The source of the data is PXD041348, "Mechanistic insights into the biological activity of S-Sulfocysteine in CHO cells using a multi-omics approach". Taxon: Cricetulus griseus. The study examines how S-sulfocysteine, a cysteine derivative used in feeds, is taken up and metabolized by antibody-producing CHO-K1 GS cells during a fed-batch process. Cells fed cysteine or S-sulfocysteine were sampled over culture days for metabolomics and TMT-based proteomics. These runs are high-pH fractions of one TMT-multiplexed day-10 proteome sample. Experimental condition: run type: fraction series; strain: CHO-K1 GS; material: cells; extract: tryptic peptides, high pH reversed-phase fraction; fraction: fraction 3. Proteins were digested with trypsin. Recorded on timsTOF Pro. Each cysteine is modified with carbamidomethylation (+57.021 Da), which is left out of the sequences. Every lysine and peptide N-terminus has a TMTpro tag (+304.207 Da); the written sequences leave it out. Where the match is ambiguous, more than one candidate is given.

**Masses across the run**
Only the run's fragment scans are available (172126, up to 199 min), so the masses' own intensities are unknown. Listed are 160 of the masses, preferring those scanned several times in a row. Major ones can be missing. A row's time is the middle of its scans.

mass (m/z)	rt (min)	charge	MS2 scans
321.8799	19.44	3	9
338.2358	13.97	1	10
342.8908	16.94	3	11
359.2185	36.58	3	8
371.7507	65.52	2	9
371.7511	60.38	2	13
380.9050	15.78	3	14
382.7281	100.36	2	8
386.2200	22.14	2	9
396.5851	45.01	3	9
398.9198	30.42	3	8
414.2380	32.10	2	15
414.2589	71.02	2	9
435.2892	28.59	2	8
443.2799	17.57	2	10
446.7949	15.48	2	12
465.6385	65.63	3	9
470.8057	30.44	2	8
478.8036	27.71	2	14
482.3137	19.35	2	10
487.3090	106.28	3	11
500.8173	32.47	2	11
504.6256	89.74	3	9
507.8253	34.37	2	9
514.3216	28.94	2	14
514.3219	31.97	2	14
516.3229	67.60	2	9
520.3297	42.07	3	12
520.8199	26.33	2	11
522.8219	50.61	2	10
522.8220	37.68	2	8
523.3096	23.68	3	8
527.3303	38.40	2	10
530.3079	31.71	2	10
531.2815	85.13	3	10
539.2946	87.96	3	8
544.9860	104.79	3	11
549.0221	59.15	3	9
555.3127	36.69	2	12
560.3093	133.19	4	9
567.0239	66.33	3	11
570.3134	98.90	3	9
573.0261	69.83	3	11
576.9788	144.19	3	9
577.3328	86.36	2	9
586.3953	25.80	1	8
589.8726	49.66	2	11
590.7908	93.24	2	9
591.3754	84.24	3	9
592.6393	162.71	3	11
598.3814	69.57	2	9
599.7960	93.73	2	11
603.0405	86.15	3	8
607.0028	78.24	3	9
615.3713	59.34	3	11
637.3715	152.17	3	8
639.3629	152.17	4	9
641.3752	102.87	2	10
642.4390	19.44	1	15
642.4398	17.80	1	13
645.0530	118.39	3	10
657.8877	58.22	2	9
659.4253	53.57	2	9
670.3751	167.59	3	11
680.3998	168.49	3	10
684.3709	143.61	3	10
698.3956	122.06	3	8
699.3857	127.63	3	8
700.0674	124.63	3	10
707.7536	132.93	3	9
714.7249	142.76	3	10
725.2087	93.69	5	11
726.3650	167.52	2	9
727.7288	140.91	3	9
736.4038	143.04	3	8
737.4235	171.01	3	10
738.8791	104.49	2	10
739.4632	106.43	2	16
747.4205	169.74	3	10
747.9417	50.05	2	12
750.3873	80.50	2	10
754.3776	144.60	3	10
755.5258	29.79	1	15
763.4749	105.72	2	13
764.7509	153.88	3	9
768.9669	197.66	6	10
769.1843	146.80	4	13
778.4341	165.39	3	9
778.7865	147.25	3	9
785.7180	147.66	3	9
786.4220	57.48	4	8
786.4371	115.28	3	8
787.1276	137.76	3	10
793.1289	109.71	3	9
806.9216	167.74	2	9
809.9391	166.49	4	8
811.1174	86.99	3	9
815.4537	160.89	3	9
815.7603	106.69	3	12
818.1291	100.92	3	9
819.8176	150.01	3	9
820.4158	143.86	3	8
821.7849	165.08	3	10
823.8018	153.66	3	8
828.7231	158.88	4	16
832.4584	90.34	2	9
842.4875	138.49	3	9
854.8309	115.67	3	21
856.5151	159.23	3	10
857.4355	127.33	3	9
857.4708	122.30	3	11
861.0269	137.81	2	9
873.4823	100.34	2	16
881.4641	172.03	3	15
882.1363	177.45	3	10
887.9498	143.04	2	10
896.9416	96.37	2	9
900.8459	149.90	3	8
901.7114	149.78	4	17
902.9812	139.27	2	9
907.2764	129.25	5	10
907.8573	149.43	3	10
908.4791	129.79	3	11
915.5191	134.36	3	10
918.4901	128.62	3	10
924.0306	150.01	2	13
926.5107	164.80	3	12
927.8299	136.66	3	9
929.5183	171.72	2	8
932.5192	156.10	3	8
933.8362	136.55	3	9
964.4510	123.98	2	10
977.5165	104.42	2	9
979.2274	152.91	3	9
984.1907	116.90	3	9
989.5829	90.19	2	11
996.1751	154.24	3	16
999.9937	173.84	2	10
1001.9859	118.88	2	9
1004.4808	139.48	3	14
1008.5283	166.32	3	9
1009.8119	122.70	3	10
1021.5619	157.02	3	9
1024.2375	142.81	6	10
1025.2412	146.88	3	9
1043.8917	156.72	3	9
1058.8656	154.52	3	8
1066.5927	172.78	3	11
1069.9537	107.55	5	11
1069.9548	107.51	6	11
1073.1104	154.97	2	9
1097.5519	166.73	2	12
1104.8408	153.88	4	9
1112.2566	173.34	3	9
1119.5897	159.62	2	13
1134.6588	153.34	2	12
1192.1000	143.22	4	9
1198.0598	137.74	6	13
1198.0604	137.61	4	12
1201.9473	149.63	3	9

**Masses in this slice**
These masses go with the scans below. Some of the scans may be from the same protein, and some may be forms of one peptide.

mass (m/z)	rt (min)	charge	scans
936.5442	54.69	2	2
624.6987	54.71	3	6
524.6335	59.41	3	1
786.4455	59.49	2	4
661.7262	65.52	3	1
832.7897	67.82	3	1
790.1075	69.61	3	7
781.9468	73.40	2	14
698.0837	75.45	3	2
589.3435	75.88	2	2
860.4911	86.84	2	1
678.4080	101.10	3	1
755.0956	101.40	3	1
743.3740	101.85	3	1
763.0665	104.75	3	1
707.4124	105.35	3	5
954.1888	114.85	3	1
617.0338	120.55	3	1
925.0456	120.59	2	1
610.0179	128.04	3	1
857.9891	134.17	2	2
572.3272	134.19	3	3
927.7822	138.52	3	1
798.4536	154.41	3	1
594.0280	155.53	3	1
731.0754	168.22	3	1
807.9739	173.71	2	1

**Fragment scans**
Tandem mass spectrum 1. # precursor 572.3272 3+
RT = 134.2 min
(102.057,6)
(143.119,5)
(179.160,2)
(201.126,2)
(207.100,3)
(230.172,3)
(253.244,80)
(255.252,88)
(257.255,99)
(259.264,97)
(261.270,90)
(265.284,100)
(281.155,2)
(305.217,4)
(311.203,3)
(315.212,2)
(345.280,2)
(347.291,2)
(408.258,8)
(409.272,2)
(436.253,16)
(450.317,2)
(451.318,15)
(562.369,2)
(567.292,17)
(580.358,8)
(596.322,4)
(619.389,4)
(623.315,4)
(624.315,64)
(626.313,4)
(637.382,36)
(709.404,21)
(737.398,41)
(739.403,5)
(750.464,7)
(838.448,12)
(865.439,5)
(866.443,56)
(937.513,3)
Assignment: MMGLEVLGEK
How sure: 0.99
Other possibilities: none close
From: tRNA (cytosine(34)-C(5))-methyltransferase (Nsun2, A0A8C2LF44)
Interpreted peaks:
(102.057,6) none
(143.119,5) none
(179.160,2) none
(201.126,2) none
(207.100,3) none
(230.172,3) none
(253.244,80) none
(255.252,88) none
(257.255,99) none
(259.264,97) none
(261.270,90) none
(265.284,100) none
(281.155,2) none
(305.217,4) none
(311.203,3) none
(315.212,2) none
(345.280,2) none
(347.291,2) none
(408.258,8) a1
(409.272,2) none
(436.253,16) b1
(450.317,2) none
(451.318,15) y1
(562.369,2) none
(567.292,17) b2
(580.358,8) y2
(596.322,4) a3
(619.389,4) none
(623.315,4) none
(624.315,64) b3
(626.313,4) none
(637.382,36) y3
(709.404,21) a4
(737.398,41) b4
(739.403,5) none
(750.464,7) y4
(838.448,12) a5
(865.439,5) none
(866.443,56) b5
(937.513,3) none

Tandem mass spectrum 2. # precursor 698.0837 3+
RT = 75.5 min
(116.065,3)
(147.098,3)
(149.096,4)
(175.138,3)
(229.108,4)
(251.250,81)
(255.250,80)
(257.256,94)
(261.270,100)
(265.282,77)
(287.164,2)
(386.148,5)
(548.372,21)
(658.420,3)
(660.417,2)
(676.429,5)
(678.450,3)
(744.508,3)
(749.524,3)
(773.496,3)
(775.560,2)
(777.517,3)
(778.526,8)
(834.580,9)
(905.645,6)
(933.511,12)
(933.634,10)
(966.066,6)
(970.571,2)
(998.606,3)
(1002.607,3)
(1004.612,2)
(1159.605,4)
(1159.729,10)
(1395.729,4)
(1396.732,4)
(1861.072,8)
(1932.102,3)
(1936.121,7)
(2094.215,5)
Assignment: PKVPEPCQPK
How sure: 0.90
Other possibilities: none close
From: Cornifin alpha (LOC100760951, A0A8C2LP27)
Interpreted peaks:
(116.065,3) none
(147.098,3) none
(149.096,4) none
(175.138,3) none
(229.108,4) none
(251.250,81) none
(255.250,80) none
(257.256,94) none
(261.270,100) none
(265.282,77) none
(287.164,2) none
(386.148,5) none
(548.372,21) y2
(658.420,3) y3-H2O
(660.417,2) none
(676.429,5) y3
(678.450,3) none
(744.508,3) none
(749.524,3) none
(773.496,3) none
(775.560,2) none
(777.517,3) none
(778.526,8) none
(834.580,9) none
(905.645,6) a3
(933.511,12) y5
(933.634,10) b3
(966.066,6) none
(970.571,2) none
(998.606,3) none
(1002.607,3) none
(1004.612,2) none
(1159.605,4) y7
(1159.729,10) b5
(1395.729,4) none
(1396.732,4) none
(1861.072,8) none
(1932.102,3) none
(1936.121,7) none
(2094.215,5) none

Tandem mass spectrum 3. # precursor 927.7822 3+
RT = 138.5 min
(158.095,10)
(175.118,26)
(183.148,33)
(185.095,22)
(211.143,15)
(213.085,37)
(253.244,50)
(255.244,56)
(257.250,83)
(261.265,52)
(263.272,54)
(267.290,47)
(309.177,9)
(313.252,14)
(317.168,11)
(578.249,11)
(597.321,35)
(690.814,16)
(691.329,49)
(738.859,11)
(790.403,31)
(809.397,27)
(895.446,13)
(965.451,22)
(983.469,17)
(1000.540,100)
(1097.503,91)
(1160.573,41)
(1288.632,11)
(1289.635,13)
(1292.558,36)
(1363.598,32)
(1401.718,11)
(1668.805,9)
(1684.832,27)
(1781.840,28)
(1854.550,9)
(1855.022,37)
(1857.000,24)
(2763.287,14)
Assignment: YEPDSSNPDALQCPIVLCGWR
How sure: 0.99
Other possibilities: none close
From: tRNA (cytosine(34)-C(5))-methyltransferase (Nsun2, A0A8C2LF44)
Interpreted peaks:
(158.095,10) y1-NH3
(175.118,26) y1
(183.148,33) int PI-CO
(185.095,22) none
(211.143,15) int PI
(213.085,37) int PD
(253.244,50) none
(255.244,56) none
(257.250,83) none
(261.265,52) none
(263.272,54) none
(267.290,47) none
(309.177,9) none
(313.252,14) none
(317.168,11) none
(578.249,11) y4
(597.321,35) b2
(690.814,16) none
(691.329,49) y5
(738.859,11) none
(790.403,31) y6
(809.397,27) b4
(895.446,13) none
(965.451,22) b6-H2O
(983.469,17) b6
(1000.540,100) y8
(1097.503,91) b7
(1160.573,41) y9
(1288.632,11) y10
(1289.635,13) y10 iso1
(1292.558,36) b9-NH3
(1363.598,32) b10-NH3
(1401.718,11) y11
(1668.805,9) none
(1684.832,27) y14
(1781.840,28) y15-NH3
(1854.550,9) none
(1855.022,37) none
(1857.000,24) none
(2763.287,14) none

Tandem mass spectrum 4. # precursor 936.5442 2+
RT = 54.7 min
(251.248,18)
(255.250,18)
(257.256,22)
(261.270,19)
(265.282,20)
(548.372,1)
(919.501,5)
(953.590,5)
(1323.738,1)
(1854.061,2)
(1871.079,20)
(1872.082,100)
Assignment: TKDPCNPK
How sure: 0.90
Other possibilities: none close
From: Cornifin alpha (LOC100760951, A0A8C2LP27)
Interpreted peaks:
(251.248,18) none
(255.250,18) none
(257.256,22) none
(261.270,19) none
(265.282,20) none
(548.372,1) y2
(919.501,5) y5
(953.590,5) b3
(1323.738,1) none
(1854.061,2) none
(1871.079,20) none
(1872.082,100) parent

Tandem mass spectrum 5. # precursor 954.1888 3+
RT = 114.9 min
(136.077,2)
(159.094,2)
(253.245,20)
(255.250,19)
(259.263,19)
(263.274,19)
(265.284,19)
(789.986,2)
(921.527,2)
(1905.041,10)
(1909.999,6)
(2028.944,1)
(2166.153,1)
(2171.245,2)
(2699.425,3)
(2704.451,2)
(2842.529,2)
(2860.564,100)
Assignment: AQADWEGGYPEIIKENK
How sure: 0.60
Other possibilities: something unlisted, 0.40
From: tRNA (cytosine(34)-C(5))-methyltransferase (Nsun2, A0A8C2LF44), if the peptide is right
Interpreted peaks:
(136.077,2) imm(Y)
(159.094,2) imm(W)
(253.245,20) none
(255.250,19) none
(259.263,19) none
(263.274,19) none
(265.284,19) none
(789.986,2) y8++
(921.527,2) none
(1905.041,10) none
(1909.999,6) none
(2028.944,1) none
(2166.153,1) none
(2171.245,2) none
(2699.425,3) none
(2704.451,2) none
(2842.529,2) none
(2860.564,100) parent

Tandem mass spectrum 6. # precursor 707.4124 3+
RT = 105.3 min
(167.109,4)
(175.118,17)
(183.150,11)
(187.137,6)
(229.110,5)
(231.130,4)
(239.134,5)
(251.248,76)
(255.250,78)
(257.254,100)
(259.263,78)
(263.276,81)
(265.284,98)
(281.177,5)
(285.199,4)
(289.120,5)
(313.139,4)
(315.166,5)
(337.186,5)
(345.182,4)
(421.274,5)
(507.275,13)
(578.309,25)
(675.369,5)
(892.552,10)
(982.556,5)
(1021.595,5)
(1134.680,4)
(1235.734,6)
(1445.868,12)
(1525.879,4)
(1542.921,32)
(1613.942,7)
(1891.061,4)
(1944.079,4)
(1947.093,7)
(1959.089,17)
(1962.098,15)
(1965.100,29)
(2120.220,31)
Assignment: SDAPPLTLEGIKDR
How sure: 0.99
Other possibilities: none close
From: Acyl carrier protein (Ndufab1, G3IIU8)
Interpreted peaks:
(167.109,4) none
(175.118,17) y1
(183.150,11) none
(187.137,6) none
(229.110,5) none
(231.130,4) none
(239.134,5) none
(251.248,76) none
(255.250,78) none
(257.254,100) none
(259.263,78) none
(263.276,81) none
(265.284,98) none
(281.177,5) none
(285.199,4) none
(289.120,5) none
(313.139,4) none
(315.166,5) none
(337.186,5) none
(345.182,4) none
(421.274,5) none
(507.275,13) b2
(578.309,25) b3
(675.369,5) b4
(892.552,10) y5
(982.556,5) none
(1021.595,5) y6
(1134.680,4) y7
(1235.734,6) y8
(1445.868,12) y10
(1525.879,4) y11-NH3
(1542.921,32) y11
(1613.942,7) y12
(1891.061,4) none
(1944.079,4) none
(1947.093,7) none
(1959.089,17) none
(1962.098,15) none
(1965.100,29) none
(2120.220,31) parent

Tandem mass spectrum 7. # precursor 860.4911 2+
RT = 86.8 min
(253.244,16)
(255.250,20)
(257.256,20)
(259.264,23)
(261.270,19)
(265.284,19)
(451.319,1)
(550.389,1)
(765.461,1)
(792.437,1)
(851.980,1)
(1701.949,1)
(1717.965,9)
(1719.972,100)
Assignment: LSSEAYSQVK
How sure: 0.90
Other possibilities: none close
From: tRNA (cytosine(34)-C(5))-methyltransferase (Nsun2, A0A8C2LF44)
Interpreted peaks:
(253.244,16) none
(255.250,20) none
(257.256,20) none
(259.264,23) none
(261.270,19) none
(265.284,19) none
(451.319,1) y1
(550.389,1) y2
(765.461,1) none
(792.437,1) b5
(851.980,1) parent-NH3++
(1701.949,1) none
(1717.965,9) none
(1719.972,100) parent

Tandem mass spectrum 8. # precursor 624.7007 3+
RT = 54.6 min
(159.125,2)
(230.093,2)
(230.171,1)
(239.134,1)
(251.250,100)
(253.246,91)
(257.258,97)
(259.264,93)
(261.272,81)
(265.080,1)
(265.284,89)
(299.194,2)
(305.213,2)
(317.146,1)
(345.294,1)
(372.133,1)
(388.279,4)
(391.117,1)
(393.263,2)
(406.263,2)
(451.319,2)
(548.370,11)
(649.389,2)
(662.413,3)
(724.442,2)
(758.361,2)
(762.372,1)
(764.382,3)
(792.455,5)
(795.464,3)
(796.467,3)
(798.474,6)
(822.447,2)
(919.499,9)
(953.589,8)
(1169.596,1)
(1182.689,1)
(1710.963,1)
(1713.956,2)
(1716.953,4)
Same neutral mass as scan 4, in a different charge state and at about the same time. Shared peaks include scan 4's b3, y2 and y5.
Assignment: TKDPCNPK
How sure: 0.90
Other possibilities: none close
From: Cornifin alpha (LOC100760951, A0A8C2LP27)
Interpreted peaks:
(159.125,2) none
(230.093,2) none
(230.171,1) none
(239.134,1) none
(251.250,100) none
(253.246,91) none
(257.258,97) none
(259.264,93) none
(261.272,81) none
(265.080,1) none
(265.284,89) none
(299.194,2) none
(305.213,2) intact tag
(317.146,1) none
(345.294,1) none
(372.133,1) none
(388.279,4) none
(391.117,1) none
(393.263,2) none
(406.263,2) b1
(451.319,2) y1
(548.370,11) y2
(649.389,2) none
(662.413,3) y3
(724.442,2) none
(758.361,2) none
(762.372,1) none
(764.382,3) none
(792.455,5) none
(795.464,3) none
(796.467,3) none
(798.474,6) none
(822.447,2) y4
(919.499,9) y5
(953.589,8) b3
(1169.596,1) none
(1182.689,1) none
(1710.963,1) none
(1713.956,2) none
(1716.953,4) none

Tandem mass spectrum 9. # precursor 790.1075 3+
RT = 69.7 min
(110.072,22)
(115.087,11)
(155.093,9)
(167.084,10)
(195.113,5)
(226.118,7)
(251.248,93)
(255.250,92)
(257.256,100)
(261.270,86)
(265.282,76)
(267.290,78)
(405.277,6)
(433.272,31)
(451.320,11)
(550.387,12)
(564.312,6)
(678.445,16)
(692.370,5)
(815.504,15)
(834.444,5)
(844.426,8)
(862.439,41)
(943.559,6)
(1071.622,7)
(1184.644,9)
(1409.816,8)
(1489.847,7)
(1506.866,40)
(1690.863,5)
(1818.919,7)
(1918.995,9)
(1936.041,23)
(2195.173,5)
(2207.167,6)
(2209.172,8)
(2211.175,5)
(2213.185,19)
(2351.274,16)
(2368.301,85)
Assignment: QPCTAPPQLQQHQVK
How sure: 0.99
Other possibilities: none close
From: Cornifin alpha (LOC100760951, A0A8C2LP27)
Interpreted peaks:
(110.072,22) imm(H)
(115.087,11) none
(155.093,9) none
(167.084,10) none
(195.113,5) none
(226.118,7) none
(251.248,93) none
(255.250,92) none
(257.256,100) none
(261.270,86) none
(265.282,76) none
(267.290,78) none
(405.277,6) a1
(433.272,31) b1
(451.320,11) y1
(550.387,12) y2
(564.312,6) int PPQLQ
(678.445,16) y3
(692.370,5) int PPQLQQ
(815.504,15) y4
(834.444,5) a5
(844.426,8) b5-H2O
(862.439,41) b5
(943.559,6) y5
(1071.622,7) y6
(1184.644,9) none
(1409.816,8) y9
(1489.847,7) y10-NH3
(1506.866,40) y10
(1690.863,5) b12
(1818.919,7) b13
(1918.995,9) y14-NH3
(1936.041,23) y14
(2195.173,5) none
(2207.167,6) none
(2209.172,8) none
(2211.175,5) none
(2213.185,19) none
(2351.274,16) none
(2368.301,85) parent

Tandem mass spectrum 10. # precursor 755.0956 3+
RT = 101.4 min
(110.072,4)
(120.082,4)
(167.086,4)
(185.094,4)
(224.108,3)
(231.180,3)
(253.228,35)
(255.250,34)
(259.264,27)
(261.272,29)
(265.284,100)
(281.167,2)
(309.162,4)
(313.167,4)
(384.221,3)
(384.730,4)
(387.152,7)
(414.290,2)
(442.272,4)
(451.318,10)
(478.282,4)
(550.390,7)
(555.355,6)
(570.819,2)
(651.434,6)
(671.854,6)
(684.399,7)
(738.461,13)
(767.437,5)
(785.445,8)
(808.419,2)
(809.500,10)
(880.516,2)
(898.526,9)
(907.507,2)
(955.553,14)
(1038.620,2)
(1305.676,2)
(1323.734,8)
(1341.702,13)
Assignment: no reliable match

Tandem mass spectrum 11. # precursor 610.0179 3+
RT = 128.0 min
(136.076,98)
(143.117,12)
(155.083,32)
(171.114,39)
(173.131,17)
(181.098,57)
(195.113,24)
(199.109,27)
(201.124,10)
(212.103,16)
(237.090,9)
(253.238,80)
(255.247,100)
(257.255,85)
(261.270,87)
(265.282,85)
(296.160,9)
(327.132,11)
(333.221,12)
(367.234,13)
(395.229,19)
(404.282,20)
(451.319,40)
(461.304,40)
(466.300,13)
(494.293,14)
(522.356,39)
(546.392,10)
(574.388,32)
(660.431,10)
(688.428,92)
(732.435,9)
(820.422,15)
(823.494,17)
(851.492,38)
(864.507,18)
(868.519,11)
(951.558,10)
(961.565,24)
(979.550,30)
Assignment: no confident match

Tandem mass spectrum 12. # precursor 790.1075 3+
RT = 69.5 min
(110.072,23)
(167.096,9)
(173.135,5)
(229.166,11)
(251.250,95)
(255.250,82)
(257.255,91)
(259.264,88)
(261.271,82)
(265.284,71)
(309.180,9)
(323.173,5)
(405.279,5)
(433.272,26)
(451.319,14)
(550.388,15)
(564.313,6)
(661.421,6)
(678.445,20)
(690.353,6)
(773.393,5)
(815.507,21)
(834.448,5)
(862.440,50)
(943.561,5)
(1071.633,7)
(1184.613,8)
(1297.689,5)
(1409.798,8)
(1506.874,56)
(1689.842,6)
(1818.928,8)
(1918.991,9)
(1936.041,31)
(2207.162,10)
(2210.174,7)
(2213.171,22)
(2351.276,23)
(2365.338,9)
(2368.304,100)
Same precursor as scan 9 and at about the same time. The peaks in common include that scan's y2, y3, y4, y5, y6, y9, y10 and y14.
Assignment: QPCTAPPQLQQHQVK
How sure: 0.99
Other possibilities: none close
From: Cornifin alpha (LOC100760951, A0A8C2LP27)
Interpreted peaks:
(110.072,23) imm(H)
(167.096,9) none
(173.135,5) none
(229.166,11) none
(251.250,95) none
(255.250,82) none
(257.255,91) none
(259.264,88) none
(261.271,82) none
(265.284,71) none
(309.180,9) none
(323.173,5) int PPQ
(405.279,5) a1
(433.272,26) b1
(451.319,14) y1
(550.388,15) y2
(564.313,6) int PPQLQ
(661.421,6) y3-NH3
(678.445,20) y3
(690.353,6) b3
(773.393,5) b4-H2O
(815.507,21) y4
(834.448,5) a5
(862.440,50) b5
(943.561,5) y5
(1071.633,7) y6
(1184.613,8) b8
(1297.689,5) b9
(1409.798,8) y9
(1506.874,56) y10
(1689.842,6) none
(1818.928,8) b13
(1918.991,9) y14-NH3
(1936.041,31) y14
(2207.162,10) none
(2210.174,7) none
(2213.171,22) none
(2351.276,23) none
(2365.338,9) none
(2368.304,100) parent

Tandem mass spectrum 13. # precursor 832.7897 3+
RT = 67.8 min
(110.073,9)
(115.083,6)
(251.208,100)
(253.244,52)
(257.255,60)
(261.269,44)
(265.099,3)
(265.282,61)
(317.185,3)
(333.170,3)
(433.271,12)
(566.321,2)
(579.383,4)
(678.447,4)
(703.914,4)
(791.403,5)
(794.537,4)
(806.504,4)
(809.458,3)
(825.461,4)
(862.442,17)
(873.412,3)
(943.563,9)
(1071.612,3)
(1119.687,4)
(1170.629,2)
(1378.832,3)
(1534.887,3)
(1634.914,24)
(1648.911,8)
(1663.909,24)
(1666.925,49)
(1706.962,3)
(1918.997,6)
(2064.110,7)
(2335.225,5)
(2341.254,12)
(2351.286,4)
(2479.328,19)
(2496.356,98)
Compared with scan 9, this peptide measures about 128.05 Da heavier. Shared peaks include that scan's b1 and b5. Shifted by that mass: scan 9's y2 to 678.447 (y3 here), y3 to 806.504 (y4 here), y4 to 943.563 (y5 here), y5 to 1071.612 (y6 here), y10 to 1634.914 (y11 here).
Assignment: QPCTAPPQLQQHQVKQ
How sure: 0.90
Other possibilities: none close
From: Cornifin alpha (LOC100760951, A0A8C2LP27)
Interpreted peaks:
(110.073,9) imm(H)
(115.083,6) none
(251.208,100) none
(253.244,52) none
(257.255,60) none
(261.269,44) none
(265.099,3) none
(265.282,61) none
(317.185,3) none
(333.170,3) none
(433.271,12) b1
(566.321,2) none
(579.383,4) y2
(678.447,4) y3
(703.914,4) none
(791.403,5) b4
(794.537,4) none
(806.504,4) y4
(809.458,3) y11-NH3++
(825.461,4) none
(862.442,17) b5
(873.412,3) none
(943.563,9) y5
(1071.612,3) y6
(1119.687,4) none
(1170.629,2) none
(1378.832,3) none
(1534.887,3) none
(1634.914,24) y11
(1648.911,8) none
(1663.909,24) none
(1666.925,49) none
(1706.962,3) none
(1918.997,6) none
(2064.110,7) y15
(2335.225,5) none
(2341.254,12) none
(2351.286,4) none
(2479.328,19) none
(2496.356,98) parent

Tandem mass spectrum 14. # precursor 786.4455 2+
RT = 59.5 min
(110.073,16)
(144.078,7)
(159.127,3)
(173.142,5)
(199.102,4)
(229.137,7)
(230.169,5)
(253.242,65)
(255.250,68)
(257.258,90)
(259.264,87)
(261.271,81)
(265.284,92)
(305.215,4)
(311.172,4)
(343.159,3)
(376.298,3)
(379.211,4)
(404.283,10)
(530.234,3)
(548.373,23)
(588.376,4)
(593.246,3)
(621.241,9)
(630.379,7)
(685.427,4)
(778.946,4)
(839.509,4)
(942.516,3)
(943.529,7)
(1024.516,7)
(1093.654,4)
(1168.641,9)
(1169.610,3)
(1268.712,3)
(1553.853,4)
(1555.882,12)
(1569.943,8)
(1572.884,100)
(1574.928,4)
Assignment: VPEPCHPK
How sure: 0.90
Other possibilities: none close
From: Cornifin alpha (LOC100760951, A0A8C2LP27)
Interpreted peaks:
(110.073,16) imm(H)
(144.078,7) none
(159.127,3) none
(173.142,5) none
(199.102,4) none
(229.137,7) none
(230.169,5) none
(253.242,65) none
(255.250,68) none
(257.258,90) none
(259.264,87) none
(261.271,81) none
(265.284,92) none
(305.215,4) intact tag
(311.172,4) none
(343.159,3) none
(376.298,3) none
(379.211,4) none
(404.283,10) b1
(530.234,3) none
(548.373,23) y2
(588.376,4) none
(593.246,3) none
(621.241,9) none
(630.379,7) b3
(685.427,4) y3
(778.946,4) none
(839.509,4) none
(942.516,3) y5
(943.529,7) none
(1024.516,7) b6
(1093.654,4) none
(1168.641,9) none
(1169.610,3) none
(1268.712,3) none
(1553.853,4) none
(1555.882,12) none
(1569.943,8) none
(1572.884,100) none
(1574.928,4) none

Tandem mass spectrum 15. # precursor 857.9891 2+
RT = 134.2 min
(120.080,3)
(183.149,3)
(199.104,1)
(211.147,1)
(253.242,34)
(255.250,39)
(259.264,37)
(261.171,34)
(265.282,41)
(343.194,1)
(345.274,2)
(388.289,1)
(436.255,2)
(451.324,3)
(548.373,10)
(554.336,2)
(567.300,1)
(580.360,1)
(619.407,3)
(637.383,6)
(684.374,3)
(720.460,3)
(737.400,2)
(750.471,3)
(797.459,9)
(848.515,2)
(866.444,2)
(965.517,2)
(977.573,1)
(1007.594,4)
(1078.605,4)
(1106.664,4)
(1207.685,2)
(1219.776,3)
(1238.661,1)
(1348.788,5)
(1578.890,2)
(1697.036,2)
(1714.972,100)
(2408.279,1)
The same neutral mass as scan 1, in a different charge state and at about the same time. Recurring here: scan 1's b1, b2, b4, b5, y1, y2, y3 and y4.
Assignment: MMGLEVLGEK
How sure: 0.90
Other possibilities: none close
From: tRNA (cytosine(34)-C(5))-methyltransferase (Nsun2, A0A8C2LF44)
Interpreted peaks:
(120.080,3) none
(183.149,3) none
(199.104,1) none
(211.147,1) none
(253.242,34) none
(255.250,39) none
(259.264,37) none
(261.171,34) none
(265.282,41) none
(343.194,1) none
(345.274,2) none
(388.289,1) none
(436.255,2) b1
(451.324,3) y1
(548.373,10) none
(554.336,2) none
(567.300,1) b2
(580.360,1) y2
(619.407,3) none
(637.383,6) y3
(684.374,3) none
(720.460,3) none
(737.400,2) b4
(750.471,3) y4
(797.459,9) none
(848.515,2) none
(866.444,2) b5
(965.517,2) b6
(977.573,1) none
(1007.594,4) none
(1078.605,4) b7
(1106.664,4) none
(1207.685,2) none
(1219.776,3) none
(1238.661,1) none
(1348.788,5) none
(1578.890,2) none
(1697.036,2) none
(1714.972,100) parent
(2408.279,1) none

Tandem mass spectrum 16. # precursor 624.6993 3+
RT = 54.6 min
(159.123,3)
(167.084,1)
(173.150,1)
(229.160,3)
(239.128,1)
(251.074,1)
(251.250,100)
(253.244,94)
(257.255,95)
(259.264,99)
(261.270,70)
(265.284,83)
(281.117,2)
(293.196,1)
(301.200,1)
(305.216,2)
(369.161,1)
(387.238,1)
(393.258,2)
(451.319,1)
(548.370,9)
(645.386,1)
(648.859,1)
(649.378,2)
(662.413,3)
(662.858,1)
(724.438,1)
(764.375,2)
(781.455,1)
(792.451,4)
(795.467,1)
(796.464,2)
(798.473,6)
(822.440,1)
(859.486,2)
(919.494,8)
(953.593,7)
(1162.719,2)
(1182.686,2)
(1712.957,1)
Same neutral mass as scan 4, in a different charge state and at about the same time. The peaks in common include that scan's b3, y2 and y5.
Assignment: TKDPCNPK
How sure: 0.90
Other possibilities: none close
From: Cornifin alpha (LOC100760951, A0A8C2LP27)
Interpreted peaks:
(159.123,3) none
(167.084,1) none
(173.150,1) none
(229.160,3) none
(239.128,1) none
(251.074,1) none
(251.250,100) none
(253.244,94) none
(257.255,95) none
(259.264,99) none
(261.270,70) none
(265.284,83) none
(281.117,2) none
(293.196,1) none
(301.200,1) none
(305.216,2) none
(369.161,1) none
(387.238,1) none
(393.258,2) none
(451.319,1) y1
(548.370,9) y2
(645.386,1) y3-NH3
(648.859,1) none
(649.378,2) none
(662.413,3) y3
(662.858,1) b6++
(724.438,1) none
(764.375,2) none
(781.455,1) none
(792.451,4) none
(795.467,1) none
(796.464,2) none
(798.473,6) none
(822.440,1) y4
(859.486,2) none
(919.494,8) y5
(953.593,7) b3
(1162.719,2) none
(1182.686,2) none
(1712.957,1) none

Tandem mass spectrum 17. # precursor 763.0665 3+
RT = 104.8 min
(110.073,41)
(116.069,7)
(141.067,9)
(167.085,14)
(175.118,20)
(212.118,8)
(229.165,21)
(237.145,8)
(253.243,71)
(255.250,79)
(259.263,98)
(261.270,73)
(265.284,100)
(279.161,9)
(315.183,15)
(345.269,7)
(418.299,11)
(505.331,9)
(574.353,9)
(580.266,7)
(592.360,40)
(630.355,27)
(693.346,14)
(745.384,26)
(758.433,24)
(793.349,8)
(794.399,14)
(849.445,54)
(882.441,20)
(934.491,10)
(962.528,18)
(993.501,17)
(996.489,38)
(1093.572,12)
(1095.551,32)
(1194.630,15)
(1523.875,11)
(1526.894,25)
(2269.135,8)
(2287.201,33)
Assignment: LSSPCIMVVNHDASSIPR
How sure: 0.99
Other possibilities: none close
From: tRNA (cytosine(34)-C(5))-methyltransferase (Nsun2, A0A8C2LF44)
Interpreted peaks:
(110.073,41) imm(H)
(116.069,7) none
(141.067,9) none
(167.085,14) none
(175.118,20) y1
(212.118,8) none
(229.165,21) none
(237.145,8) none
(253.243,71) none
(255.250,79) none
(259.263,98) none
(261.270,73) none
(265.284,100) none
(279.161,9) none
(315.183,15) none
(345.269,7) none
(418.299,11) b1
(505.331,9) b2
(574.353,9) b3-H2O
(580.266,7) none
(592.360,40) b3
(630.355,27) y6
(693.346,14) none
(745.384,26) y7
(758.433,24) none
(793.349,8) none
(794.399,14) none
(849.445,54) b5
(882.441,20) y8
(934.491,10) none
(962.528,18) b6
(993.501,17) none
(996.489,38) y9
(1093.572,12) b7
(1095.551,32) y10
(1194.630,15) y11
(1523.875,11) none
(1526.894,25) none
(2269.135,8) none
(2287.201,33) none

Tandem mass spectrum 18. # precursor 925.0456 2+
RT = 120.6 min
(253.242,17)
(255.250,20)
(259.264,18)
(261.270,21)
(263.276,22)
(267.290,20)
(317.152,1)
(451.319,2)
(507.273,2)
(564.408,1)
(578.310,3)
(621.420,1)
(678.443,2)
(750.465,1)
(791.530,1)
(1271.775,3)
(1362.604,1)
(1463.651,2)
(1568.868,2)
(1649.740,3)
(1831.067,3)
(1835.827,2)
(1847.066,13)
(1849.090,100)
Relative to scan 6, the neutral mass is about 271.14 Da lighter. Recurring here: that scan's b2 and b3. Shifted by that mass: that scan's y5 to 621.420 (y3 here), y6 to 750.465 (y4 here), y11 to 1271.775 (y9 here).
Assignment: SDAPPLTLEGIK
How sure: 0.90
Other possibilities: none close
From: Acyl carrier protein (Ndufab1, G3IIU8)
Interpreted peaks:
(253.242,17) none
(255.250,20) none
(259.264,18) none
(261.270,21) none
(263.276,22) none
(267.290,20) none
(317.152,1) none
(451.319,2) y1
(507.273,2) b2
(564.408,1) y2
(578.310,3) b3
(621.420,1) y3
(678.443,2) none
(750.465,1) y4
(791.530,1) none
(1271.775,3) y9
(1362.604,1) none
(1463.651,2) none
(1568.868,2) none
(1649.740,3) none
(1831.067,3) none
(1835.827,2) none
(1847.066,13) none
(1849.090,100) parent

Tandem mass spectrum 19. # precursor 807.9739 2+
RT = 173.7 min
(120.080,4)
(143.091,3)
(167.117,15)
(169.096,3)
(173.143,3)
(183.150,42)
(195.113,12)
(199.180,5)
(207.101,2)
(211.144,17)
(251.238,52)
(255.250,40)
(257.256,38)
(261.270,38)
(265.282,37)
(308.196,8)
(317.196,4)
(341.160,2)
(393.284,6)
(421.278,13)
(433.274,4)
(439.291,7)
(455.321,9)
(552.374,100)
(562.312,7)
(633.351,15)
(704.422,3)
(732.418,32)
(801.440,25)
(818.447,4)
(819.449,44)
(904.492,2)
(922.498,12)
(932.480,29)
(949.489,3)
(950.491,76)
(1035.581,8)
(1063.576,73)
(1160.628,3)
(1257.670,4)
Assignment: QEAVSMIPPLLL
How sure: 0.99
Other possibilities: none close
From: tRNA (cytosine(34)-C(5))-methyltransferase (Nsun2, A0A8C2LF44)
Interpreted peaks:
(120.080,4) none
(143.091,3) none
(167.117,15) int PP-CO
(169.096,3) none
(173.143,3) none
(183.150,42) int IP-CO
(195.113,12) int PP
(199.180,5) none
(207.101,2) none
(211.144,17) int IP
(251.238,52) none
(255.250,40) none
(257.256,38) none
(261.270,38) none
(265.282,37) none
(308.196,8) int IPP
(317.196,4) none
(341.160,2) none
(393.284,6) none
(421.278,13) int IPPL
(433.274,4) b1
(439.291,7) none
(455.321,9) y4
(552.374,100) y5
(562.312,7) b2
(633.351,15) b3
(704.422,3) a4
(732.418,32) b4
(801.440,25) b5-H2O
(818.447,4) none
(819.449,44) b5
(904.492,2) none
(922.498,12) a6
(932.480,29) b6-H2O
(949.489,3) none
(950.491,76) b6
(1035.581,8) a7
(1063.576,73) b7
(1160.628,3) b8
(1257.670,4) b9

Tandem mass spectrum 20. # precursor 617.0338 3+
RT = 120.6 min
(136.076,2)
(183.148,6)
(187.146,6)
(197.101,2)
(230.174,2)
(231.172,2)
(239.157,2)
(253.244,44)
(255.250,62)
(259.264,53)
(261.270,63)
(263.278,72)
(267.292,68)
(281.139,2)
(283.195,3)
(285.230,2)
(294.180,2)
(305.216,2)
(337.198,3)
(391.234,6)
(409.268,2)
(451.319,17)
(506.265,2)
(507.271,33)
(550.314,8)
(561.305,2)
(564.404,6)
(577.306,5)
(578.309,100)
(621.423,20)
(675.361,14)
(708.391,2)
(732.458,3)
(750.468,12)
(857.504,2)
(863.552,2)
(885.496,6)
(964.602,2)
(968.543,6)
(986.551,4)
The same neutral mass as scan 18, in a different charge state and at about the same time. Shared peaks include that scan's b2, b3, y1, y2, y3 and y4.
Assignment: SDAPPLTLEGIK
How sure: 0.99
Other possibilities: none close
From: Acyl carrier protein (Ndufab1, G3IIU8)
Interpreted peaks:
(136.076,2) none
(183.148,6) none
(187.146,6) none
(197.101,2) none
(230.174,2) none
(231.172,2) none
(239.157,2) none
(253.244,44) none
(255.250,62) none
(259.264,53) none
(261.270,63) none
(263.278,72) none
(267.292,68) none
(281.139,2) none
(283.195,3) none
(285.230,2) none
(294.180,2) none
(305.216,2) intact tag
(337.198,3) none
(391.234,6) none
(409.268,2) none
(451.319,17) y1
(506.265,2) none
(507.271,33) b2
(550.314,8) a3
(561.305,2) none
(564.404,6) y2
(577.306,5) none
(578.309,100) b3
(621.423,20) y3
(675.361,14) b4
(708.391,2) none
(732.458,3) y4-H2O
(750.468,12) y4
(857.504,2) a6
(863.552,2) y5
(885.496,6) b6
(964.602,2) y6
(968.543,6) b7-H2O
(986.551,4) b7

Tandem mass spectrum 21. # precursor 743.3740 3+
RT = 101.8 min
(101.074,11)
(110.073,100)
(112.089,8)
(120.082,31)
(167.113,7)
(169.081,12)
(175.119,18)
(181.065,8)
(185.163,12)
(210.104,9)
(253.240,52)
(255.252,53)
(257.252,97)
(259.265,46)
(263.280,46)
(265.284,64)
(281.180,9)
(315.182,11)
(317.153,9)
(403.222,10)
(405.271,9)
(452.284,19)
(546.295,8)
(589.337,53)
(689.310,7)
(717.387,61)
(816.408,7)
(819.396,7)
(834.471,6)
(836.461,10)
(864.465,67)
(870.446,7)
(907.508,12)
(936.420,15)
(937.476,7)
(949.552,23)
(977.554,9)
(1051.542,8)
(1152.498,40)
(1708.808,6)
Assignment: FHQFLVSETECGNISR
How sure: 0.99
Other possibilities: none close
From: tRNA (cytosine(34)-C(5))-methyltransferase (Nsun2, A0A8C2LF44)
Interpreted peaks:
(101.074,11) none
(110.073,100) imm(H)
(112.089,8) none
(120.082,31) imm(F)
(167.113,7) none
(169.081,12) none
(175.119,18) y1
(181.065,8) none
(185.163,12) none
(210.104,9) none
(253.240,52) none
(255.252,53) none
(257.252,97) none
(259.265,46) none
(263.280,46) none
(265.284,64) none
(281.180,9) none
(315.182,11) none
(317.153,9) none
(403.222,10) none
(405.271,9) none
(452.284,19) b1
(546.295,8) y5
(589.337,53) b2
(689.310,7) y6-NH3
(717.387,61) b3
(816.408,7) none
(819.396,7) none
(834.471,6) none
(836.461,10) none
(864.465,67) b4
(870.446,7) none
(907.508,12) none
(936.420,15) y8
(937.476,7) none
(949.552,23) a5
(977.554,9) b5
(1051.542,8) none
(1152.498,40) y10
(1708.808,6) none

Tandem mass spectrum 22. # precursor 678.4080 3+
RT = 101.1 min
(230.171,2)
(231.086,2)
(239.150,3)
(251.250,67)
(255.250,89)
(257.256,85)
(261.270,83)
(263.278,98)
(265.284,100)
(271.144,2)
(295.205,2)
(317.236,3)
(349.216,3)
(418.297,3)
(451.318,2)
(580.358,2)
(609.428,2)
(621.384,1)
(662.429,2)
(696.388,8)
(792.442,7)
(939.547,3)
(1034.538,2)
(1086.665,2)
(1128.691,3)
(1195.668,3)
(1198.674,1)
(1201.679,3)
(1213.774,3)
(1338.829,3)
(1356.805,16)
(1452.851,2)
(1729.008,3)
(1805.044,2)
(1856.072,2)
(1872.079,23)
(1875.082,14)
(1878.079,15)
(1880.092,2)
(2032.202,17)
Assignment: LYDKIDPEK
How sure: 0.90
Other possibilities: none close
From: Acyl carrier protein (Ndufab1, G3IIU8)
Interpreted peaks:
(230.171,2) none
(231.086,2) none
(239.150,3) none
(251.250,67) none
(255.250,89) none
(257.256,85) none
(261.270,83) none
(263.278,98) none
(265.284,100) none
(271.144,2) none
(295.205,2) none
(317.236,3) none
(349.216,3) none
(418.297,3) b1
(451.318,2) y1
(580.358,2) y2
(609.428,2) none
(621.384,1) b5++
(662.429,2) none
(696.388,8) b3
(792.442,7) y4
(939.547,3) none
(1034.538,2) none
(1086.665,2) none
(1128.691,3) b4
(1195.668,3) none
(1198.674,1) none
(1201.679,3) none
(1213.774,3) none
(1338.829,3) none
(1356.805,16) b6
(1452.851,2) y7
(1729.008,3) none
(1805.044,2) none
(1856.072,2) none
(1872.079,23) none
(1875.082,14) none
(1878.079,15) none
(1880.092,2) none
(2032.202,17) none

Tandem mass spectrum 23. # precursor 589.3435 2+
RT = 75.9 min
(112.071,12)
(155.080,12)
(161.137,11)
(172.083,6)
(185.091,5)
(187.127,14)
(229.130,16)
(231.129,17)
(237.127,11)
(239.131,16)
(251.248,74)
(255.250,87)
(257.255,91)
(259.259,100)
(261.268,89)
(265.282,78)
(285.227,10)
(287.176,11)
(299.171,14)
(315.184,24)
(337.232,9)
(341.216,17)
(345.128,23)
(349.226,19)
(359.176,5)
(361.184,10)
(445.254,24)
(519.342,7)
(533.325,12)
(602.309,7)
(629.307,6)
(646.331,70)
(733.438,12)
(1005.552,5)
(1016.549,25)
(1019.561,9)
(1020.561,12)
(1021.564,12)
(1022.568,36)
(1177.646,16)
Assignment: LTVDVNGR
How sure: 0.90
Other possibilities: none close
From: tRNA (cytosine(34)-C(5))-methyltransferase (Nsun2, A0A8C2LF44)
Interpreted peaks:
(112.071,12) none
(155.080,12) none
(161.137,11) none
(172.083,6) none
(185.091,5) none
(187.127,14) none
(229.130,16) none
(231.129,17) none
(237.127,11) none
(239.131,16) none
(251.248,74) none
(255.250,87) none
(257.255,91) none
(259.259,100) none
(261.268,89) none
(265.282,78) none
(285.227,10) none
(287.176,11) none
(299.171,14) none
(315.184,24) none
(337.232,9) none
(341.216,17) none
(345.128,23) none
(349.226,19) none
(359.176,5) none
(361.184,10) none
(445.254,24) y4
(519.342,7) b2
(533.325,12) none
(602.309,7) none
(629.307,6) none
(646.331,70) none
(733.438,12) b4
(1005.552,5) none
(1016.549,25) none
(1019.561,9) none
(1020.561,12) none
(1021.564,12) none
(1022.568,36) none
(1177.646,16) none

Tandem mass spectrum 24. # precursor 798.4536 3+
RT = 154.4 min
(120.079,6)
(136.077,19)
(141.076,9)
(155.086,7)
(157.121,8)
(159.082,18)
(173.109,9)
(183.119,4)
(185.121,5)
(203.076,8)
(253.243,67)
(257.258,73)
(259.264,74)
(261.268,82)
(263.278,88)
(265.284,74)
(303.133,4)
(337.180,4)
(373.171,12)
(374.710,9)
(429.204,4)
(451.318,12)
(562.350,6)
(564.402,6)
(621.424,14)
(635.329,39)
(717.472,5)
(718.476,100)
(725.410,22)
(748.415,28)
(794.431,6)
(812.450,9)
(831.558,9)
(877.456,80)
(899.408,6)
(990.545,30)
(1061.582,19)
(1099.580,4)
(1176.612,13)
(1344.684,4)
Assignment: SDGALELADVSAELPGLK
How sure: 0.99
Other possibilities: none close
From: tRNA (cytosine(34)-C(5))-methyltransferase (Nsun2, A0A8C2LF44)
Interpreted peaks:
(120.079,6) none
(136.077,19) none
(141.076,9) none
(155.086,7) none
(157.121,8) none
(159.082,18) none
(173.109,9) none
(183.119,4) none
(185.121,5) none
(203.076,8) none
(253.243,67) none
(257.258,73) none
(259.264,74) none
(261.268,82) none
(263.278,88) none
(265.284,74) none
(303.133,4) none
(337.180,4) none
(373.171,12) int ADVS
(374.710,9) none
(429.204,4) none
(451.318,12) y1
(562.350,6) none
(564.402,6) y2
(621.424,14) y3
(635.329,39) b4
(717.472,5) none
(718.476,100) y4
(725.410,22) none
(748.415,28) b5
(794.431,6) none
(812.450,9) none
(831.558,9) y5
(877.456,80) b6
(899.408,6) none
(990.545,30) b7
(1061.582,19) b8
(1099.580,4) none
(1176.612,13) b9
(1344.684,4) b11-H2O

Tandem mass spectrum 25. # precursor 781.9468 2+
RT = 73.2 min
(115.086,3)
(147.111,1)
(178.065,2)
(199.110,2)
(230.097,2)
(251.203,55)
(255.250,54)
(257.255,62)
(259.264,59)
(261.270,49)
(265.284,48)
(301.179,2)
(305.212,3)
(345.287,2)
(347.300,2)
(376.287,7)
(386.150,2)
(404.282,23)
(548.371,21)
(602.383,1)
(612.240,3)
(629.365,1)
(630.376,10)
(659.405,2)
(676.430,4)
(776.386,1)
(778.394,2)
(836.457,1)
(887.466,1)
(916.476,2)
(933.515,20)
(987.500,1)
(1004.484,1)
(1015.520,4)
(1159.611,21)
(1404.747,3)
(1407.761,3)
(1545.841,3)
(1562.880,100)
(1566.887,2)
Relative to scan 2, the neutral mass is about 529.35 Da lighter. Recurring here: scan 2's y2, y3, y5 and y7. Shifted by that mass: scan 2's b3 to 404.282 (b1 here), b5 to 630.376 (b3 here).
Assignment: VPEPCQPK
How sure: 0.99
Other possibilities: none close
From: Cornifin alpha (LOC100760951, A0A8C2LP27)
Interpreted peaks:
(115.086,3) none
(147.111,1) none
(178.065,2) none
(199.110,2) none
(230.097,2) none
(251.203,55) none
(255.250,54) none
(257.255,62) none
(259.264,59) none
(261.270,49) none
(265.284,48) none
(301.179,2) none
(305.212,3) intact tag
(345.287,2) none
(347.300,2) none
(376.287,7) a1
(386.150,2) int PCQ
(404.282,23) b1
(548.371,21) y2
(602.383,1) a3
(612.240,3) int PEPCQ
(629.365,1) none
(630.376,10) b3
(659.405,2) y3-NH3
(676.430,4) y3
(776.386,1) none
(778.394,2) none
(836.457,1) y4
(887.466,1) b5
(916.476,2) y5-NH3
(933.515,20) y5
(987.500,1) none
(1004.484,1) none
(1015.520,4) b6
(1159.611,21) y7
(1404.747,3) none
(1407.761,3) none
(1545.841,3) none
(1562.880,100) parent
(1566.887,2) none

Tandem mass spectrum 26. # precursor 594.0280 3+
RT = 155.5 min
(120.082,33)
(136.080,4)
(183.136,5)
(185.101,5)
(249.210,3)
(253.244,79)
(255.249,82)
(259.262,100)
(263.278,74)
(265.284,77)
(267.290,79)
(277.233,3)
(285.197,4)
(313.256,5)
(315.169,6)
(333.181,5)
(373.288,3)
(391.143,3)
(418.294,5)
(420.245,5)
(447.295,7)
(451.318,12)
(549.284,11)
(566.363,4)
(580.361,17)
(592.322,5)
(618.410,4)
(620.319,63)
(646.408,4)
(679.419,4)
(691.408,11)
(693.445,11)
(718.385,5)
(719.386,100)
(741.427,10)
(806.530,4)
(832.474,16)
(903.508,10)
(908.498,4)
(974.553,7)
Assignment: DEAVIAALLEK
How sure: 0.99
Other possibilities: none close
From: tRNA (cytosine(34)-C(5))-methyltransferase (Nsun2, A0A8C2LF44)
Interpreted peaks:
(120.082,33) none
(136.080,4) none
(183.136,5) none
(185.101,5) none
(249.210,3) none
(253.244,79) none
(255.249,82) none
(259.262,100) none
(263.278,74) none
(265.284,77) none
(267.290,79) none
(277.233,3) none
(285.197,4) none
(313.256,5) none
(315.169,6) none
(333.181,5) none
(373.288,3) none
(391.143,3) none
(418.294,5) none
(420.245,5) b1
(447.295,7) none
(451.318,12) y1
(549.284,11) b2
(566.363,4) none
(580.361,17) y2
(592.322,5) a3
(618.410,4) none
(620.319,63) b3
(646.408,4) none
(679.419,4) none
(691.408,11) none
(693.445,11) y3
(718.385,5) none
(719.386,100) b4
(741.427,10) none
(806.530,4) y4
(832.474,16) b5
(903.508,10) b6
(908.498,4) none
(974.553,7) b7

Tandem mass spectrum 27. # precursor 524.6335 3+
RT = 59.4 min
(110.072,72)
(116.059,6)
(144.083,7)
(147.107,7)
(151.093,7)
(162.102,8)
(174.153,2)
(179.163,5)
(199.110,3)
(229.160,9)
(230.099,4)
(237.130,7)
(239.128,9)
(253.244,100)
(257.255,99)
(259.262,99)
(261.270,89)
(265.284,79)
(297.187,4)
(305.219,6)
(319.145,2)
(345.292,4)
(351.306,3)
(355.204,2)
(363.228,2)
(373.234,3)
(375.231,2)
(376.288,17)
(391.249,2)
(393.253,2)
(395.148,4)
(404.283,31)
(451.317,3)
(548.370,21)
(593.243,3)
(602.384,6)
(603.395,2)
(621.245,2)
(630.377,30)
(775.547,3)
The same neutral mass as scan 14, at another charge and at about the same time. The peaks in common include scan 14's b1, b3 and y2.
Assignment: VPEPCHPK
How sure: 0.95
Other possibilities: none close
From: Cornifin alpha (LOC100760951, A0A8C2LP27)
Interpreted peaks:
(110.072,72) imm(H)
(116.059,6) none
(144.083,7) none
(147.107,7) none
(151.093,7) none
(162.102,8) none
(174.153,2) none
(179.163,5) none
(199.110,3) none
(229.160,9) none
(230.099,4) none
(237.130,7) none
(239.128,9) none
(253.244,100) none
(257.255,99) none
(259.262,99) none
(261.270,89) none
(265.284,79) none
(297.187,4) none
(305.219,6) none
(319.145,2) none
(345.292,4) none
(351.306,3) none
(355.204,2) none
(363.228,2) none
(373.234,3) none
(375.231,2) none
(376.288,17) a1
(391.249,2) none
(393.253,2) none
(395.148,4) int PCH
(404.283,31) b1
(451.317,3) y1
(548.370,21) y2
(593.243,3) none
(602.384,6) a3
(603.395,2) none
(621.245,2) int PEPCH
(630.377,30) b3
(775.547,3) none

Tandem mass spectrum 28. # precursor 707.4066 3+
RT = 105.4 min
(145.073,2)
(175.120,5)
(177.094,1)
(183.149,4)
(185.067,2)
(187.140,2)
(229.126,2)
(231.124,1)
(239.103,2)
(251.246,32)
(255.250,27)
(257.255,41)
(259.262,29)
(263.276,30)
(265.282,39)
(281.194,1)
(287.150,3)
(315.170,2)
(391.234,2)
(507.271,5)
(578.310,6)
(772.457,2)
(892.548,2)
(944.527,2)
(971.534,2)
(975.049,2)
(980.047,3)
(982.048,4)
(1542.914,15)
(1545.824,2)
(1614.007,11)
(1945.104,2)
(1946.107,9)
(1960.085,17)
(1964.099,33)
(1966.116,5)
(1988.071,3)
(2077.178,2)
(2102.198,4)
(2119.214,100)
Assignment: SDAPPLTLEGIKDR
How sure: 0.35
Other possibilities: something unlisted, 0.65
From: Acyl carrier protein (Ndufab1, G3IIU8), if the peptide is right
Interpreted peaks:
(145.073,2) none
(175.120,5) y1
(177.094,1) none
(183.149,4) none
(185.067,2) none
(187.140,2) none
(229.126,2) none
(231.124,1) none
(239.103,2) none
(251.246,32) none
(255.250,27) none
(257.255,41) none
(259.262,29) none
(263.276,30) none
(265.282,39) none
(281.194,1) none
(287.150,3) none
(315.170,2) none
(391.234,2) none
(507.271,5) b2
(578.310,6) b3
(772.457,2) none
(892.548,2) y5
(944.527,2) none
(971.534,2) none
(975.049,2) none
(980.047,3) none
(982.048,4) none
(1542.914,15) y11
(1545.824,2) none
(1614.007,11) none
(1945.104,2) none
(1946.107,9) b13
(1960.085,17) none
(1964.099,33) none
(1966.116,5) none
(1988.071,3) none
(2077.178,2) none
(2102.198,4) none
(2119.214,100) none

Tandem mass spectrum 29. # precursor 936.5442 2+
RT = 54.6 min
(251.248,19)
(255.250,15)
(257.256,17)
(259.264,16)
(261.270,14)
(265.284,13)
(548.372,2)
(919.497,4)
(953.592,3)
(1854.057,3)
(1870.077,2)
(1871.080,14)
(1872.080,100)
The same precursor as scan 4 and at about the same time. Recurring here: scan 4's b3, y2 and y5.
Assignment: TKDPCNPK
How sure: 0.90
Other possibilities: none close
From: Cornifin alpha (LOC100760951, A0A8C2LP27)
Interpreted peaks:
(251.248,19) none
(255.250,15) none
(257.256,17) none
(259.264,16) none
(261.270,14) none
(265.284,13) none
(548.372,2) y2
(919.497,4) y5
(953.592,3) b3
(1854.057,3) none
(1870.077,2) none
(1871.080,14) none
(1872.080,100) parent

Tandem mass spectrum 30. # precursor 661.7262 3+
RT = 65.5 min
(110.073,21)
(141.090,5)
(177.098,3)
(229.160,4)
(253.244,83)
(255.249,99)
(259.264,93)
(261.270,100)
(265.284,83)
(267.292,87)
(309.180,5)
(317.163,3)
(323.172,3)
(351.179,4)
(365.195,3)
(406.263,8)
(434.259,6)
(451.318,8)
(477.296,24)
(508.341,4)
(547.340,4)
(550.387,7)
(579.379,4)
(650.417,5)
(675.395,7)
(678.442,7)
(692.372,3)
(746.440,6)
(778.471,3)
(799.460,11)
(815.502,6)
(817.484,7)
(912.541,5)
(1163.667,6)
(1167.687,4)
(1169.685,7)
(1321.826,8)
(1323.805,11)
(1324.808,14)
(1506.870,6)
Compared with scan 9, this peptide measures about 385.14 Da lighter. Shared peaks include scan 9's y1, y2, y3, y4 and y10. Moved by the same mass: scan 9's b5 to 477.296 (b2 here).
Assignment: TAPPQLQQHQVK
How sure: 0.90
Other possibilities: none close
From: Cornifin alpha (LOC100760951, A0A8C2LP27)
Interpreted peaks:
(110.073,21) imm(H)
(141.090,5) none
(177.098,3) none
(229.160,4) none
(253.244,83) none
(255.249,99) none
(259.264,93) none
(261.270,100) none
(265.284,83) none
(267.292,87) none
(309.180,5) none
(317.163,3) none
(323.172,3) none
(351.179,4) none
(365.195,3) none
(406.263,8) b1
(434.259,6) none
(451.318,8) y1
(477.296,24) b2
(508.341,4) none
(547.340,4) none
(550.387,7) y2
(579.379,4) none
(650.417,5) none
(675.395,7) none
(678.442,7) y3
(692.372,3) none
(746.440,6) none
(778.471,3) none
(799.460,11) b5
(815.502,6) y4
(817.484,7) none
(912.541,5) b6
(1163.667,6) none
(1167.687,4) y7-NH3
(1169.685,7) none
(1321.826,8) none
(1323.805,11) none
(1324.808,14) none
(1506.870,6) y10

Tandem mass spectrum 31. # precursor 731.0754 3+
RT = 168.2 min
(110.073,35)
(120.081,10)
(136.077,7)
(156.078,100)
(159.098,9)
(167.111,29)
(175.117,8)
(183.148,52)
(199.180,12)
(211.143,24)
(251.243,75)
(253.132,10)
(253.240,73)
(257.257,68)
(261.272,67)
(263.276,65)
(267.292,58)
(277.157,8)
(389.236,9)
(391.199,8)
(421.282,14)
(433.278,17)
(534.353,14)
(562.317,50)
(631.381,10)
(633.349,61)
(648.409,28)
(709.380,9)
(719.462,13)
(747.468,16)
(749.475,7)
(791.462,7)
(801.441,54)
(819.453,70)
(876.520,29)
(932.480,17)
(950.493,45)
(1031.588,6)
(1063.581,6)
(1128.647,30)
Compared with scan 19, the neutral mass is about 576.27 Da heavier. The peaks in common include scan 19's b1, b2, b3, b5, b6 and b7. Shifted by that mass: scan 19's y4 to 1031.588 (y9 here), y5 to 1128.647 (y10 here).
Assignment: QEAVSMIPPLLLNVEPH
How sure: 0.99
Other possibilities: none close
From: tRNA (cytosine(34)-C(5))-methyltransferase (Nsun2, A0A8C2LF44)
Interpreted peaks:
(110.073,35) imm(H)
(120.081,10) none
(136.077,7) none
(156.078,100) y1
(159.098,9) none
(167.111,29) none
(175.117,8) none
(183.148,52) int IP-CO
(199.180,12) none
(211.143,24) int IP
(251.243,75) none
(253.132,10) y2
(253.240,73) none
(257.257,68) none
(261.272,67) none
(263.276,65) none
(267.292,58) none
(277.157,8) none
(389.236,9) none
(391.199,8) none
(421.282,14) int IPPL
(433.278,17) b1
(534.353,14) none
(562.317,50) b2
(631.381,10) none
(633.349,61) b3
(648.409,28) int PPLLLN
(709.380,9) none
(719.462,13) none
(747.468,16) none
(749.475,7) none
(791.462,7) a5
(801.441,54) b5-H2O
(819.453,70) b5
(876.520,29) none
(932.480,17) b6-H2O
(950.493,45) b6
(1031.588,6) y9
(1063.581,6) b7
(1128.647,30) y10

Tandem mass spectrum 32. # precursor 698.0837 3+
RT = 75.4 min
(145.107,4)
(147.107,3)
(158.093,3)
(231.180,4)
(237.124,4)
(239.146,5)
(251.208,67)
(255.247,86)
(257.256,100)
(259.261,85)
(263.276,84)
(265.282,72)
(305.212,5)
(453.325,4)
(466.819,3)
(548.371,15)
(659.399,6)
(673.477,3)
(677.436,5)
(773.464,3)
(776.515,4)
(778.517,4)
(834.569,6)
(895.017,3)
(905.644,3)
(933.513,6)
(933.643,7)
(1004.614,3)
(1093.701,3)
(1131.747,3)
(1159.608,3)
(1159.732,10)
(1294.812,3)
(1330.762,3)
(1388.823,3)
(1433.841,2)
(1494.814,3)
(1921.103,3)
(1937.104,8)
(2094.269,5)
Same precursor as scan 2 and at about the same time. Shared peaks include scan 2's b3, b5, y2, y5 and y7.
Assignment: PKVPEPCQPK
How sure: 0.70
Other possibilities: something unlisted, 0.30
From: Cornifin alpha (LOC100760951, A0A8C2LP27), if the peptide is right
Interpreted peaks:
(145.107,4) none
(147.107,3) none
(158.093,3) none
(231.180,4) none
(237.124,4) none
(239.146,5) none
(251.208,67) none
(255.247,86) none
(257.256,100) none
(259.261,85) none
(263.276,84) none
(265.282,72) none
(305.212,5) intact tag
(453.325,4) none
(466.819,3) none
(548.371,15) y2
(659.399,6) y3-NH3
(673.477,3) none
(677.436,5) none
(773.464,3) none
(776.515,4) none
(778.517,4) none
(834.569,6) b2
(895.017,3) none
(905.644,3) a3
(933.513,6) y5
(933.643,7) b3
(1004.614,3) none
(1093.701,3) none
(1131.747,3) none
(1159.608,3) y7
(1159.732,10) b5
(1294.812,3) none
(1330.762,3) none
(1388.823,3) none
(1433.841,2) none
(1494.814,3) none
(1921.103,3) none
(1937.104,8) none
(2094.269,5) none

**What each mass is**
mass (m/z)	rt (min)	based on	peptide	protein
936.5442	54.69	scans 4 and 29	TKDPCNPK	Cornifin alpha (A0A8C2LP27)
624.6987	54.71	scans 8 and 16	TKDPCNPK	Cornifin alpha (A0A8C2LP27)
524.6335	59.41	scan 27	VPEPCHPK	Cornifin alpha (A0A8C2LP27)
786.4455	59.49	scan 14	VPEPCHPK	Cornifin alpha (A0A8C2LP27)
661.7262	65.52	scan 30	TAPPQLQQHQVK	Cornifin alpha (A0A8C2LP27)
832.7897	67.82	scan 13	QPCTAPPQLQQHQVKQ	Cornifin alpha (A0A8C2LP27)
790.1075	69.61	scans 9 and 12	QPCTAPPQLQQHQVK	Cornifin alpha (A0A8C2LP27)
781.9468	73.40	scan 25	VPEPCQPK	Cornifin alpha (A0A8C2LP27)
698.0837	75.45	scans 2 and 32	PKVPEPCQPK	Cornifin alpha (A0A8C2LP27)
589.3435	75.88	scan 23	LTVDVNGR	Nsun2
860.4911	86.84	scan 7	LSSEAYSQVK	Nsun2
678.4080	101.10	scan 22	LYDKIDPEK	Ndufab1
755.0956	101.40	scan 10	unassigned	-
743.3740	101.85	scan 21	FHQFLVSETECGNISR	Nsun2
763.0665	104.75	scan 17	LSSPCIMVVNHDASSIPR	Nsun2
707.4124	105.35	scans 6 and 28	SDAPPLTLEGIKDR	Ndufab1
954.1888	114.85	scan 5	AQADWEGGYPEIIKENK (uncertain)	Nsun2, if the peptide is right
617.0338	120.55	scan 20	SDAPPLTLEGIK	Ndufab1
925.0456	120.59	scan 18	SDAPPLTLEGIK	Ndufab1
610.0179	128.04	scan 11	unassigned	-
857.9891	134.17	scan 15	MMGLEVLGEK	Nsun2
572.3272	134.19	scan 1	MMGLEVLGEK	Nsun2
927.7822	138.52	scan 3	YEPDSSNPDALQCPIVLCGWR	Nsun2
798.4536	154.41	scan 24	SDGALELADVSAELPGLK	Nsun2
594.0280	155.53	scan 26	DEAVIAALLEK	Nsun2
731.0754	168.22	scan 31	QEAVSMIPPLLLNVEPH	Nsun2
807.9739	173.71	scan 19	QEAVSMIPPLLL	Nsun2

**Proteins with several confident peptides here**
- Scans 1, 3, 7, 15, 17, 19, 21, 23, 24, 26 and 31: 10 peptides of tRNA (cytosine(34)-C(5))-methyltransferase (Nsun2, A0A8C2LF44). These scans cover residues 143-175, 229-254, 326-354, 637-646, 657-677 and 697-706 of its 754 residues. Scan 5 may belong here too.
- Scans 2, 4, 8, 9, 12, 13, 14, 16, 25, 27, 29 and 30: 7 peptides of Cornifin alpha (LOC100760951, A0A8C2LP27). These scans cover residues 8-23, 37-52 and 93-100 of its 129 residues. Scan 32 may belong here too.
- Scans 6, 18, 20 and 22: 3 peptides of Acyl carrier protein (Ndufab1, G3IIU8). These scans cover residues 69-82 and 89-97 of its 156 residues. Scan 28 may belong here too.